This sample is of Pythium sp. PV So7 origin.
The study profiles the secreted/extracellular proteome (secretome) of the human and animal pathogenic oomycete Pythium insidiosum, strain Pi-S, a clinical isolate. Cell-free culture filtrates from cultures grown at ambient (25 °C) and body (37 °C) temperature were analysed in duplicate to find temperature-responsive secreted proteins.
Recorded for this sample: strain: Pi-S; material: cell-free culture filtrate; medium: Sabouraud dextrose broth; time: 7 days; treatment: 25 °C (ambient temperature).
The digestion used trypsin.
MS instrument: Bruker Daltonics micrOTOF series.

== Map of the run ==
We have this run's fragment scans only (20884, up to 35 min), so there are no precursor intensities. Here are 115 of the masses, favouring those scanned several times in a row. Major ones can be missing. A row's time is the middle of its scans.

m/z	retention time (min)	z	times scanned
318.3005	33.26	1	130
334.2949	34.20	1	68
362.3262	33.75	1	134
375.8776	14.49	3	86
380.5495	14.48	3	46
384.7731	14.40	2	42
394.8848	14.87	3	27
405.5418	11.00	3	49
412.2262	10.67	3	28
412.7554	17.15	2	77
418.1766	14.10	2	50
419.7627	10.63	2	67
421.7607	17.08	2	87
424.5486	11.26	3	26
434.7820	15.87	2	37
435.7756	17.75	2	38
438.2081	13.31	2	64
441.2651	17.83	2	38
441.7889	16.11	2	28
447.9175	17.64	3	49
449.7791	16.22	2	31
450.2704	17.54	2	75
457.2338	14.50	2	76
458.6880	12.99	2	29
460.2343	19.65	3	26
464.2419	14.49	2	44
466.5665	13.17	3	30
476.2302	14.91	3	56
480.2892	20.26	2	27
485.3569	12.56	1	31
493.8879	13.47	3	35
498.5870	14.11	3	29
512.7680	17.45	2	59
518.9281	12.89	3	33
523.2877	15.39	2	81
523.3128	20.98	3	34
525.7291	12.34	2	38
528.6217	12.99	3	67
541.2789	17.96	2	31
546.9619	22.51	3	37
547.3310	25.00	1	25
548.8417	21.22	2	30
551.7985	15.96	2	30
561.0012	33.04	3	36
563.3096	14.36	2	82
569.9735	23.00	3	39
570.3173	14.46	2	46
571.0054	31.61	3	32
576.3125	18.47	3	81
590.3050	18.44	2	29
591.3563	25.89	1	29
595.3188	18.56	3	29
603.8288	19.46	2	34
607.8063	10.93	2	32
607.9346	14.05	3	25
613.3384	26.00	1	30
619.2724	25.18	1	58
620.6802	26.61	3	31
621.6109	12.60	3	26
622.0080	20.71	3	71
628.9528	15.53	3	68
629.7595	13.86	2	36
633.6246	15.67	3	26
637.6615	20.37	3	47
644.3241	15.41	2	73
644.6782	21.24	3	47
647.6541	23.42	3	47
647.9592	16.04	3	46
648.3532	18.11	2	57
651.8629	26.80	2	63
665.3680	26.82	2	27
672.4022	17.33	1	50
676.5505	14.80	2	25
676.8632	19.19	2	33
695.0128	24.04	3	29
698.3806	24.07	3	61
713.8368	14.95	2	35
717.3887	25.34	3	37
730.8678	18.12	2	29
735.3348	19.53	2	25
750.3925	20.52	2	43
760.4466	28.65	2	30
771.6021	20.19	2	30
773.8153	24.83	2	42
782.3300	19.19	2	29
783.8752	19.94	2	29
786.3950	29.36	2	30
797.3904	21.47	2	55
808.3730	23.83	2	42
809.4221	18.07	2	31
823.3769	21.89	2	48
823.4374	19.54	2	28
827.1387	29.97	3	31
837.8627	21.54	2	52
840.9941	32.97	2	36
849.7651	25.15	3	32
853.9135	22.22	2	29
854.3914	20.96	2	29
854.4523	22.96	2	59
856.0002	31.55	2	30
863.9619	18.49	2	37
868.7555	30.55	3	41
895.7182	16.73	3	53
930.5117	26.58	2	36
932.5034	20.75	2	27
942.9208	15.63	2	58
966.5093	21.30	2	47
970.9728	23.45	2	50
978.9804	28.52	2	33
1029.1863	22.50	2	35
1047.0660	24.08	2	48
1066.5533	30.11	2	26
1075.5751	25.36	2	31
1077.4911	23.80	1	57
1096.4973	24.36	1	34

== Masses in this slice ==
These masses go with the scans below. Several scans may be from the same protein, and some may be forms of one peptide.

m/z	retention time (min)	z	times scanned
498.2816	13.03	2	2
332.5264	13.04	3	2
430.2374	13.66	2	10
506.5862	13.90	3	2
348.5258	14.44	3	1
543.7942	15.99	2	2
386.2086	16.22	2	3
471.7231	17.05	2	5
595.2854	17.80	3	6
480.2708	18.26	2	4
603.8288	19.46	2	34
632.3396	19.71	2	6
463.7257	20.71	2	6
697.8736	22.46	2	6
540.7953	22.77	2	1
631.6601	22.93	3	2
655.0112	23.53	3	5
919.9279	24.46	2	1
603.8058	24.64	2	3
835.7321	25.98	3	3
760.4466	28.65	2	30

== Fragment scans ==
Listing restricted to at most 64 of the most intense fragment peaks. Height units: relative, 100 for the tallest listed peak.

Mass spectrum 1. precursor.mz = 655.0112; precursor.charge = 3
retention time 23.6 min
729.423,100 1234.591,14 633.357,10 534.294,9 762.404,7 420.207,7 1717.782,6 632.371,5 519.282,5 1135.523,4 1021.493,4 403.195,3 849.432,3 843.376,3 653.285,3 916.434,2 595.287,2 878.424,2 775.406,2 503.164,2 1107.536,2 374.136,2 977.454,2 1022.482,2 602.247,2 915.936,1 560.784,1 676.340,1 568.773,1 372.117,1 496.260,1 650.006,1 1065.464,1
Candidates:
  ISYIVESNDNVPLVSTGR | fairly high, 90%
Protein: Transglutaminase elicitor (P43SY_010364, A0AAD5L8X1, Pythium insidiosum)
Annotation: y5 = 519.282; y6 +L = 632.371; y7 +P = 729.423; b10 = 1135.523; b11 +V = 1234.591; y4-NH3 = 403.195

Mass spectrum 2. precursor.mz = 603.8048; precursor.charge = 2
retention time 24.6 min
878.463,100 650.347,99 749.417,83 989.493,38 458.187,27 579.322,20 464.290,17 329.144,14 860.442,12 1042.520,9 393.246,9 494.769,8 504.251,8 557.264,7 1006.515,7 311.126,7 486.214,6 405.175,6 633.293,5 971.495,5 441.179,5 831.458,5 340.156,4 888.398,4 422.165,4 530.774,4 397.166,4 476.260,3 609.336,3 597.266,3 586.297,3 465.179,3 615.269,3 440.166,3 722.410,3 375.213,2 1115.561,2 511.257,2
Candidates:
  [Acetyl]-SAQEVADAFVK | high, 99%
Protein: Nuclear transport factor 2 (P43SY_006989, A0AAD5M6H8, Pythium insidiosum)
Annotation: y3 +FVK = 393.246; y4 +A = 464.290; y5 +D = 579.322; y6 +A = 650.347; y7 +V = 749.417; y7 2+ = 375.213; y8 +E = 878.463; y9 +Q = 1006.515; b3 +[Acetyl]-SAQ = 329.144; b4 +E = 458.187; b5 +V = 557.264; y8-H2O = 860.442; y9-NH3 = 989.493; y10-NH3 2+ = 530.774; int. ADAF = 405.175

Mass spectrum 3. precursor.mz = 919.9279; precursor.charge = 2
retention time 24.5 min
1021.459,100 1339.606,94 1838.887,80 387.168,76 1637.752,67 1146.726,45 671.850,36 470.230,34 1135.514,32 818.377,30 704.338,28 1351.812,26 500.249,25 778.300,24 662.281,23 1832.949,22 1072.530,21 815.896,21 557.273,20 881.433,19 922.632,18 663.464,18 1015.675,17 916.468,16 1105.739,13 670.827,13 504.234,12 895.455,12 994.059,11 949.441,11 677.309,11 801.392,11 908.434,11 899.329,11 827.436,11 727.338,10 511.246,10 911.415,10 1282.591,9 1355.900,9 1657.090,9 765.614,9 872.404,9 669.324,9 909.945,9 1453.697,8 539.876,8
Candidates:
  AEWLGFNPYVEC[Carbamidomethyl]D[Methyl]PK | very low, 25%
  AEWLGFNPYVE[Methyl]C[Carbamidomethyl]DPK | very low, 15%
Protein: 1,3-beta-glucanosyltransferase (P43SY_004664, A0AAD5M1V6, Pythium insidiosum), if the peptide is right
Annotation for the first candidate: y5 = 662.281; y8 +PYV = 1021.459; y8 2+ = 511.246; y9 +N = 1135.514; y10 +F = 1282.591; y11 +G = 1339.606; b3 +AEW = 387.168; b4 +L = 500.249; b5 +G = 557.273; b6 +F = 704.338; b7 +N = 818.377; prec-NH3 2+ = 911.415

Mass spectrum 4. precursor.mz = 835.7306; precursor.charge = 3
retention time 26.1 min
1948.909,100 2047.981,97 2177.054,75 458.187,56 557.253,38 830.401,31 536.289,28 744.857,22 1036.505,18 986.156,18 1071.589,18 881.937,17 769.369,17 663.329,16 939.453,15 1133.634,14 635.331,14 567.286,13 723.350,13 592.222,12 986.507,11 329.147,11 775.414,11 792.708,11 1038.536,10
Against scan 2, the neutral mass is about 1298.57 Da heavier. The peaks in common include scan 2's b3, b4 and b5. Shifted by that mass: that scan's y6 to 1948.909 (y16 here), y7 to 2047.981 (y17 here), y8 to 2177.054 (y18 here).
Candidates:
  [Acetyl]-SAQEVADAFVKHYYTTFDTNR | fairly high, 90%
Protein: Nuclear transport factor 2 (P43SY_006989, A0AAD5M6H8, Pythium insidiosum)
Annotation: y11 2+ = 723.350; y14 2+ +AFV = 881.937; y15 2+ +D = 939.453; y16 +A = 1948.909; y17 +V = 2047.981; y18 +E = 2177.054; b3 +[Acetyl]-SAQ = 329.147; b4 +E = 458.187; b5 +V = 557.253; b12 2+ = 663.329; b13 2+ +Y = 744.857

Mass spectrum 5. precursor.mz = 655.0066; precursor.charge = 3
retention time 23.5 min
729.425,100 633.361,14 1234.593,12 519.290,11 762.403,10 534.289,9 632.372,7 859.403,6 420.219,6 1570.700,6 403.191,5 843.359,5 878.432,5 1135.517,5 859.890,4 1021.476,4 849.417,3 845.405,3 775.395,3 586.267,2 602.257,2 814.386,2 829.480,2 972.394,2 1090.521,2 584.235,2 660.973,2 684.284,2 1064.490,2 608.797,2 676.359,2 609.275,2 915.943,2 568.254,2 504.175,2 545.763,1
The same precursor as scan 1 and at about the same time. Recurring here: scan 1's b10, b11, y5, y6 and y7.
Candidates:
  ISYIVESNDNVPLVSTGR | fairly high, 90%
Protein: Transglutaminase elicitor (P43SY_010364, A0AAD5L8X1, Pythium insidiosum)
Annotation: y4 = 420.219; y5 +V = 519.290; y6 +L = 632.372; y7 +P = 729.425; b9 = 1021.476; b10 +N = 1135.517; b11 +V = 1234.593; y4-NH3 = 403.191

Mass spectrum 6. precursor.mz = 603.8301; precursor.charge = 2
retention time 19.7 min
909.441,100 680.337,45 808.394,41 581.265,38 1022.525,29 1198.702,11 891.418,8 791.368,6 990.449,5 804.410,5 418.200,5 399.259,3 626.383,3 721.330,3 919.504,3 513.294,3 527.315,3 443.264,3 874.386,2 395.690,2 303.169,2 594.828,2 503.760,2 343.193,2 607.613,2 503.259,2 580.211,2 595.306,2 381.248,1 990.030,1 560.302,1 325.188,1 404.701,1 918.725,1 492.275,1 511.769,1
Candidates:
  ALITQVYDGAR | high, 99%
Protein: Transglutaminase elicitor (P43SY_010364, A0AAD5L8X1, Pythium insidiosum)
Annotation: y4 = 418.200; y5 +Y = 581.265; y6 +V = 680.337; y7 +Q = 808.394; y7 2+ = 404.701; y8 +T = 909.441; y9 +I = 1022.525; y9 2+ = 511.769; b4 = 399.259; b5 +Q = 527.315; b6 +V = 626.383; y7-NH3 = 791.368; y7-H2O 2+ = 395.690; y8-H2O = 891.418; y9-NH3 2+ = 503.259; b4-H2O = 381.248; prec-H2O 2+ = 594.828; prec-NH3 2+ = 595.306

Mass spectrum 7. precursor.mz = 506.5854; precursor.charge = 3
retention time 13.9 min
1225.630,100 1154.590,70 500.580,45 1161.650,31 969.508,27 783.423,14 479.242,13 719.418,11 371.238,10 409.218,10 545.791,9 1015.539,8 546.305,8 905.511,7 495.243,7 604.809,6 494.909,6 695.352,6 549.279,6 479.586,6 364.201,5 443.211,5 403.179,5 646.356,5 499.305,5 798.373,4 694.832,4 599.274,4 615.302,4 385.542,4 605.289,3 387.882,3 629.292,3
Candidates:
  EYAGQWHM[Oxidation]KPVR | fairly high, 95%
Protein: Uncharacterized protein (P43SY_001271, A0AAD5LBP2, Pythium insidiosum)
Annotation: y3 +PVR = 371.238; y6 +HM[Oxidation]K = 783.423; y7 +W = 969.508; y8 2+ +Q = 549.279; y9 +G = 1154.590; y10 +A = 1225.630; y7-CH4SO = 905.511; y10-NH3 2+ = 604.809; prec-H2O 3+ = 500.580; int. WHM[Oxidation]K = 599.274

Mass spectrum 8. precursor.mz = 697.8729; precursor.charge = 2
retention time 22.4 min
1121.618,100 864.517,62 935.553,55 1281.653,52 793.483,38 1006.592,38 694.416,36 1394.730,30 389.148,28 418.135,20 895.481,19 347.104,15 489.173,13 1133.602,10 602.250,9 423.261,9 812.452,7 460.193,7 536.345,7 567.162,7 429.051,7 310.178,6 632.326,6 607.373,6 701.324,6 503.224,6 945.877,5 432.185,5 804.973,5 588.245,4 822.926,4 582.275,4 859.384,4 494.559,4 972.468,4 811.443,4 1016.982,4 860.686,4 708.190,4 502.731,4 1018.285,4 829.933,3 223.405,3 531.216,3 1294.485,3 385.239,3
Candidates: unassigned

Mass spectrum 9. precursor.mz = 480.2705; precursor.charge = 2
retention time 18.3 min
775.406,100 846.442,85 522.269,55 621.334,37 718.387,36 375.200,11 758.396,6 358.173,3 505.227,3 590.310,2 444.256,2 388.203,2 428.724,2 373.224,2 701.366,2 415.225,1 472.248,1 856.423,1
Candidates:
  IAGPVFAER | high, 99%
Protein: Glutathione S-transferase (P43SY_012040, A0AAD5Q054, Pythium insidiosum)
Annotation: y3 +AER = 375.200; y4 +F = 522.269; y5 +V = 621.334; y6 +P = 718.387; y7 +G = 775.406; y7 2+ = 388.203; y8 +A = 846.442; y3-NH3 = 358.173; y6-NH3 = 701.366; y7-NH3 = 758.396

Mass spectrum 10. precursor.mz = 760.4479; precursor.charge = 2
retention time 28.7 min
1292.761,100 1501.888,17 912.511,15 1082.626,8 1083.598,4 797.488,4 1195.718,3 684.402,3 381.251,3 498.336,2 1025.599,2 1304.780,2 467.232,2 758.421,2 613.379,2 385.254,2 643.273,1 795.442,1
Candidates:
  QVPIGLDLADILPR | high, 99%
Protein: 1,3-beta-glucanosyltransferase (P43SY_004664, A0AAD5M1V6, Pythium insidiosum)
Annotation: y3 +LPR = 385.254; y4 +I = 498.336; y5 +D = 613.379; y6 +A = 684.402; y7 +L = 797.488; y8 +D = 912.511; y9 +L = 1025.599; y10 +G = 1082.626; y11 +I = 1195.718; y12 +P = 1292.761; int. PIGL = 381.251

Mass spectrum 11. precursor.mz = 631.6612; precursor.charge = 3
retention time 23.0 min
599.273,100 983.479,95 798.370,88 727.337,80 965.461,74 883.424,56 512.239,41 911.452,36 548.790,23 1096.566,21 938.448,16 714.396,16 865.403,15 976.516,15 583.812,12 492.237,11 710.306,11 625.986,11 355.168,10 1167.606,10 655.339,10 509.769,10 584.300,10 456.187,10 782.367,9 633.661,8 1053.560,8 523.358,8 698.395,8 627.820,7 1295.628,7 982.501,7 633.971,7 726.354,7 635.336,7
Candidates:
  GNKFFDSVTGLEFRM[Oxidation]K via the M+1 peak | very low, 25%
  RASMAHVGQAPGSPSRQR | very low, 10%
  GN[Deamidated]KFFDSVTGLEFRM[Oxidation]K | very low, 5%
Protein: a variant or close relative of 1,3-beta-glucanosyltransferase (P43SY_004664, A0AAD5M1V6, Pythium insidiosum), if the peptide is right
Annotation for the first candidate: y5 = 726.354; y9 = 1096.566; y9 2+ = 548.790; b6 2+ = 355.168; b12 = 1295.628

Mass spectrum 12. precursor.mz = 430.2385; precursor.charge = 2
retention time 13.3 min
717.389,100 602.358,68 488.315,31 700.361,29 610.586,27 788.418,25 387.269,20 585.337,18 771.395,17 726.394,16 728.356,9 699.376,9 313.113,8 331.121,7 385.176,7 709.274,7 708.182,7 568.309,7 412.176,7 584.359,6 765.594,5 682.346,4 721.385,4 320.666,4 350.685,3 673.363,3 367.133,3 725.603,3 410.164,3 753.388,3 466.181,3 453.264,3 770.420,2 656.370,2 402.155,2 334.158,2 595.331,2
Candidates:
  AADNTVLR | high, 99%
Protein: Transglutaminase elicitor (P43SY_010364, A0AAD5L8X1, Pythium insidiosum)
Annotation: y3 +VLR = 387.269; y4 +T = 488.315; y5 +N = 602.358; y6 +D = 717.389; y7 +A = 788.418; y5-NH3 = 585.337; y6-H2O = 699.376; y6-NH3 = 700.361; y6-NH3 2+ = 350.685; y7-NH3 = 771.395; int. DNT-H2O = 313.113; int. DNT = 331.121

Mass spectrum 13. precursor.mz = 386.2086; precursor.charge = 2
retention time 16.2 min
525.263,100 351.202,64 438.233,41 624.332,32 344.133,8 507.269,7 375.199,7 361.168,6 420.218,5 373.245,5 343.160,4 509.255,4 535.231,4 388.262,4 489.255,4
Candidates:
  FVSSFGK | high, 99%
Protein: Uncharacterized protein (P43SY_001271, A0AAD5LBP2, Pythium insidiosum)
Annotation: y3 +FGK = 351.202; y4 +S = 438.233; y5 +S = 525.263; y6 +V = 624.332; y4-H2O = 420.218

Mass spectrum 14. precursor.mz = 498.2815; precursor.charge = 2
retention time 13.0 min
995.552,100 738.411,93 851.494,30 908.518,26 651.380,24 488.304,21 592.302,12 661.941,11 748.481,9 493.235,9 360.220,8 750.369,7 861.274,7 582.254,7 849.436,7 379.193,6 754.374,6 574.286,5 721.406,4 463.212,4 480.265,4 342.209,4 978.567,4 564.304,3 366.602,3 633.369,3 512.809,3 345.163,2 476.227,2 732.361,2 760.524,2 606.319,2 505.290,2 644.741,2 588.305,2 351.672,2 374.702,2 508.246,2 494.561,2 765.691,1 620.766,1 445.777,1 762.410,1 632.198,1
Candidates:
  SGLSYKNVK | high, 99%
Protein: Transglutaminase elicitor (P43SY_010364, A0AAD5L8X1, Pythium insidiosum)
Annotation: y3 +NVK = 360.220; y5 +YK = 651.380; y6 +S = 738.411; y7 +L = 851.494; y8 +G = 908.518; b5 = 508.246; b7 +KN = 750.369; b8 +V = 849.436; y3-H2O = 342.209; b7-H2O = 732.361; prec = 995.552; int. SYK = 379.193; int. SYKN = 493.235

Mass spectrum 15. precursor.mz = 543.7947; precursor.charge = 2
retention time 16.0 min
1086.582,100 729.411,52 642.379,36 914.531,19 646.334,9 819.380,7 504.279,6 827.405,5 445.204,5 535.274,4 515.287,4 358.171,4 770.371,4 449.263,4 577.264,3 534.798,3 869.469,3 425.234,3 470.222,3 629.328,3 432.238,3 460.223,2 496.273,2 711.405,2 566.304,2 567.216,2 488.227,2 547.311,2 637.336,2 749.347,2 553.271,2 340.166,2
Candidates:
  GDGKSPLDGLK | high, 99%
Protein: Uncharacterized protein (P43SY_001271, A0AAD5LBP2, Pythium insidiosum)
Annotation: y4 = 432.238; y6 +PL = 642.379; y7 +S = 729.411; y9 +GK = 914.531; y10 2+ +D = 515.287; b4 = 358.171; b5 +S = 445.204; b8 +PLD = 770.371; b9 +G = 827.405; y7-H2O = 711.405; y9-NH3 2+ = 449.263; b4-H2O = 340.166; b7-H2O = 637.336; prec-H2O 2+ = 534.798; prec-NH3 2+ = 535.274; prec = 1086.582; int. PLDGL = 496.273

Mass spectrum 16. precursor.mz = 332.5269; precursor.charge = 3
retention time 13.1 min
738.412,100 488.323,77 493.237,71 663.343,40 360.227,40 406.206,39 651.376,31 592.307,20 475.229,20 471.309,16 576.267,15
The same neutral mass as scan 14, at another charge and at about the same time. Recurring here: that scan's y3, y5 and y6.
Candidates:
  SGLSYKNVK | fairly high, 90%
Protein: Transglutaminase elicitor (P43SY_010364, A0AAD5L8X1, Pythium insidiosum)
Annotation: y3 +NVK = 360.227; y4 +K = 488.323; y5 +Y = 651.376; y6 +S = 738.412; int. YKN = 406.206; int. SYKN = 493.237

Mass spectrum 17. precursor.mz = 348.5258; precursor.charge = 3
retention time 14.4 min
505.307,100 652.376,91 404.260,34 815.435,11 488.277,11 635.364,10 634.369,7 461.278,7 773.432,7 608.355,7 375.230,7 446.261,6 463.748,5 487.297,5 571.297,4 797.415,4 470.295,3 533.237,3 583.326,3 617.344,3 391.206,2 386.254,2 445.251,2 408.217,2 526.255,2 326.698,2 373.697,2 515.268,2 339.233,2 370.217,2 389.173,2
Candidates:
  VEYFTTKR | high, 98%
Protein: Transglutaminase elicitor (P43SY_010364, A0AAD5L8X1, Pythium insidiosum)
Annotation: y3 +TKR = 404.260; y4 +T = 505.307; y5 +F = 652.376; y6 +Y = 815.435; y6 2+ = 408.217; y3-H2O = 386.254; y4-H2O = 487.297; y4-NH3 = 488.277; y5-H2O = 634.369; y6-H2O = 797.415

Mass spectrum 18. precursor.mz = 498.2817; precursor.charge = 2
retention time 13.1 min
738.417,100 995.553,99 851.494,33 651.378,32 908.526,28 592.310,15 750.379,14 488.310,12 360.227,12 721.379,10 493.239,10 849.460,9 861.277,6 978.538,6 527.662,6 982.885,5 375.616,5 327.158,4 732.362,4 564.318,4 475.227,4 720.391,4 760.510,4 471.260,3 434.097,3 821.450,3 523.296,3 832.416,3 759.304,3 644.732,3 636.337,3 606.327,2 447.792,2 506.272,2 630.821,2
The same precursor as scan 14 and at about the same time. Recurring here: that scan's b7, y3, y5, y6, y7 and y8.
Candidates:
  SGLSYKNVK | high, 99%
Protein: Transglutaminase elicitor (P43SY_010364, A0AAD5L8X1, Pythium insidiosum)
Annotation: y3 +NVK = 360.227; y4 +K = 488.310; y5 +Y = 651.378; y6 +S = 738.417; y7 +L = 851.494; y8 +G = 908.526; b6 = 636.337; b7 +N = 750.379; b8 +V = 849.460; y6-H2O = 720.391; y6-NH3 = 721.379; b7-H2O = 732.362; b8-NH3 = 832.416; a8 = 821.450; prec = 995.553; int. SYKN = 493.239

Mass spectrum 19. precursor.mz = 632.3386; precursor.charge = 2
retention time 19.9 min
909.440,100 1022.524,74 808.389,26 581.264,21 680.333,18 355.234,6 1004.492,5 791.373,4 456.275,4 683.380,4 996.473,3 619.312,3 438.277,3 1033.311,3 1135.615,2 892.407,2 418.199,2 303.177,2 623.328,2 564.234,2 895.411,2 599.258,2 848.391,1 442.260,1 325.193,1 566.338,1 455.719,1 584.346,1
Relative to scan 6, this peptide measures about 57.02 Da heavier. The peaks in common include that scan's y4, y5, y6, y7, y8 and y9. Moved by the same mass: that scan's b4 to 456.275, b5 to 584.346.
Candidates:
  [Carbamidomethyl]-ALITQVYDGAR | fairly high, 85%
Protein: Transglutaminase elicitor (P43SY_010364, A0AAD5L8X1, Pythium insidiosum)
Annotation: y3 +GAR = 303.177; y4 +D = 418.199; y5 +Y = 581.264; y6 +V = 680.333; y7 +Q = 808.389; y8 +T = 909.440; y9 +I = 1022.524; y10 +L = 1135.615; b3 +[Carbamidomethyl]-ALI = 355.234; b4 +T = 456.275; b5 +Q = 584.346; y5-NH3 = 564.234; y7-NH3 = 791.373; y8-NH3 = 892.407; b4-H2O = 438.277; b5-H2O = 566.338; prec-H2O 2+ = 623.328

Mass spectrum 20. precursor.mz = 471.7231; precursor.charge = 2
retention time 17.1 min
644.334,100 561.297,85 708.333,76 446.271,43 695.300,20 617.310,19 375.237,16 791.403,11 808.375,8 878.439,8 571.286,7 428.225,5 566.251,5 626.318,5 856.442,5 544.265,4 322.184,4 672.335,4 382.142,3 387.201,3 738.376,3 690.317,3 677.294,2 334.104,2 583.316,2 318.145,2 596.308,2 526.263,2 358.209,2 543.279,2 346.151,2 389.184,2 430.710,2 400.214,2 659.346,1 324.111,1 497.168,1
Candidates:
  SFM[Oxidation]DALSR | fairly high, 95%
Protein: Transglutaminase elicitor (P43SY_010364, A0AAD5L8X1, Pythium insidiosum)
Annotation: y3 +LSR = 375.237; y4 +A = 446.271; y5 +D = 561.297; y6 +M[Oxidation] = 708.333; b3 +SFM[Oxidation] = 382.142; b4 +D = 497.168; y3-NH3 = 358.209; y5-NH3 = 544.265; y6-CH4SO = 644.334; y6-H2O = 690.317; y7-CH4SO = 791.403; b3-CH4SO = 318.145; int. M[Oxidation]DA = 334.104

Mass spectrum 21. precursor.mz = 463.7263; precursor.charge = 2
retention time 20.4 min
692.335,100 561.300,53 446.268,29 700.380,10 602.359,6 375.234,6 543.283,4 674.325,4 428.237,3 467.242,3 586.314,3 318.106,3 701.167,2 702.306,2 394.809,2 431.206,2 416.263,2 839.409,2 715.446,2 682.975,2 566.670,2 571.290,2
Against scan 20, the neutral mass is about 15.99 Da lighter. Recurring here: scan 20's y3, y4 and y5. Shifted by that mass: that scan's y6 to 692.335.
Candidates:
  SFMDALSR | high, 99%
Protein: Transglutaminase elicitor (P43SY_010364, A0AAD5L8X1, Pythium insidiosum)
Annotation: y3 +LSR = 375.234; y4 +A = 446.268; y5 +D = 561.300; y6 +M = 692.335; y7 +F = 839.409; y5-H2O = 543.283; y6-H2O = 674.325

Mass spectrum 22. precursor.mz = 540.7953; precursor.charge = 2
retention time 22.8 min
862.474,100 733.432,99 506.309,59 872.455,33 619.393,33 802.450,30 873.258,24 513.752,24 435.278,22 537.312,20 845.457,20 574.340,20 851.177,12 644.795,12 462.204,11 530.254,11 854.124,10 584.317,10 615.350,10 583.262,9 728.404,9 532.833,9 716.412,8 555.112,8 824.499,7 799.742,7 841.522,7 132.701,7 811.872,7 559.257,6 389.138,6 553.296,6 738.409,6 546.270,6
Candidates:
  AFENLAFIR | high, 99%
Protein: Carboxypeptidase (P43SY_009585, A0AAD5LLU2, Pythium insidiosum)
Annotation: y3 +FIR = 435.278; y4 +A = 506.309; y5 +L = 619.393; y6 +N = 733.432; y7 +E = 862.474; b4 = 462.204; y6-NH3 = 716.412; y7-NH3 = 845.457

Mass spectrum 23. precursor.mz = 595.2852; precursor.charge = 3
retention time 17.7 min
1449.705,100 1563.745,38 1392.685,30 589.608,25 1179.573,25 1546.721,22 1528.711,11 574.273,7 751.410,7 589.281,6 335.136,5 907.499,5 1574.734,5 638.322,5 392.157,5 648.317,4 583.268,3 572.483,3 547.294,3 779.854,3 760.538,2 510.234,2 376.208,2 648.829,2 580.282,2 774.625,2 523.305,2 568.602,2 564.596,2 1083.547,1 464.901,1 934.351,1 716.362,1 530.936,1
Candidates:
  [Carbamidomethyl]-YNGPDSGEGVLDKYGR | fairly high, 85%
Protein: Transglutaminase elicitor (P43SY_010364, A0AAD5L8X1, Pythium insidiosum)
Annotation: y4 = 523.305; y5 +D = 638.322; y6 +L = 751.410; y6 2+ = 376.208; y8 +GV = 907.499; y10 2+ +GE = 547.294; y12 2+ +DS = 648.317; y13 +P = 1392.685; y13 3+ = 464.901; y14 +G = 1449.705; y15 +N = 1563.745; b2 +[Carbamidomethyl]-YN = 335.136; b3 +G = 392.157; b9 = 934.351; y15-NH3 = 1546.721; prec-H2O 3+ = 589.281; prec-NH3 3+ = 589.608

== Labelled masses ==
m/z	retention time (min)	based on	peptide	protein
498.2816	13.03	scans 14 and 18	SGLSYKNVK	Transglutaminase elicitor (A0AAD5L8X1)
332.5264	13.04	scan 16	SGLSYKNVK	Transglutaminase elicitor (A0AAD5L8X1)
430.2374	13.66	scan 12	AADNTVLR	Transglutaminase elicitor (A0AAD5L8X1)
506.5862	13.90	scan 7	EYAGQWHM[Oxidation]KPVR	Uncharacterized protein (A0AAD5LBP2)
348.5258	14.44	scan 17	VEYFTTKR	Transglutaminase elicitor (A0AAD5L8X1)
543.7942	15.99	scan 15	GDGKSPLDGLK	Uncharacterized protein (A0AAD5LBP2)
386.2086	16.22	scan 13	FVSSFGK	Uncharacterized protein (A0AAD5LBP2)
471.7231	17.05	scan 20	SFM[Oxidation]DALSR	Transglutaminase elicitor (A0AAD5L8X1)
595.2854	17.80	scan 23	[Carbamidomethyl]-YNGPDSGEGVLDKYGR	Transglutaminase elicitor (A0AAD5L8X1)
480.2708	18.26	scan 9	IAGPVFAER	Glutathione S-transferase (A0AAD5Q054)
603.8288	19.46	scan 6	ALITQVYDGAR	Transglutaminase elicitor (A0AAD5L8X1)
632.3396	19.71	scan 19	[Carbamidomethyl]-ALITQVYDGAR	Transglutaminase elicitor (A0AAD5L8X1)
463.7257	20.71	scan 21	SFMDALSR	Transglutaminase elicitor (A0AAD5L8X1)
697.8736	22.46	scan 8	unknown	-
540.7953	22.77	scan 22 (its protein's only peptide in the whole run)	AFENLAFIR	Carboxypeptidase (A0AAD5LLU2) (rests on one peptide)
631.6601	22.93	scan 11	GNKFFDSVTGLEFRM[Oxidation]K via the M+1 peak (only a guess)	a variant or close relative of 1,3-beta-glucanosyltransferase (A0AAD5M1V6), if the peptide is right
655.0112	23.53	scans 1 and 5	ISYIVESNDNVPLVSTGR	Transglutaminase elicitor (A0AAD5L8X1)
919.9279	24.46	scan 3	AEWLGFNPYVEC[Carbamidomethyl]D[Methyl]PK (only a guess)	1,3-beta-glucanosyltransferase (A0AAD5M1V6), if the peptide is right
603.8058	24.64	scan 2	[Acetyl]-SAQEVADAFVK	Nuclear transport factor 2 (A0AAD5M6H8)
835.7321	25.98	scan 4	[Acetyl]-SAQEVADAFVKHYYTTFDTNR	Nuclear transport factor 2 (A0AAD5M6H8)
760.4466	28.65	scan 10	QVPIGLDLADILPR	1,3-beta-glucanosyltransferase (A0AAD5M1V6)

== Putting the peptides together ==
- Scans 1, 5, 6, 12, 14, 16, 17, 18, 19, 20, 21 and 23: 7 peptides of Transglutaminase elicitor (P43SY_010364, A0AAD5L8X1, Pythium insidiosum). These scans cover residues 146-153, 231-241, 251-266, 352-377 and 415-431 of its 442 residues.
- Scans 2 and 4: 2 peptides of Nuclear transport factor 2 (P43SY_006989, A0AAD5M6H8, Pythium insidiosum). These scans cover residues 2-22 of its 120 residues.
- Scans 7, 13 and 15: 3 peptides of Uncharacterized protein (P43SY_001271, A0AAD5LBP2, Pythium insidiosum). These scans cover residues 82-92, 95-106 and 124-130 of its 338 residues.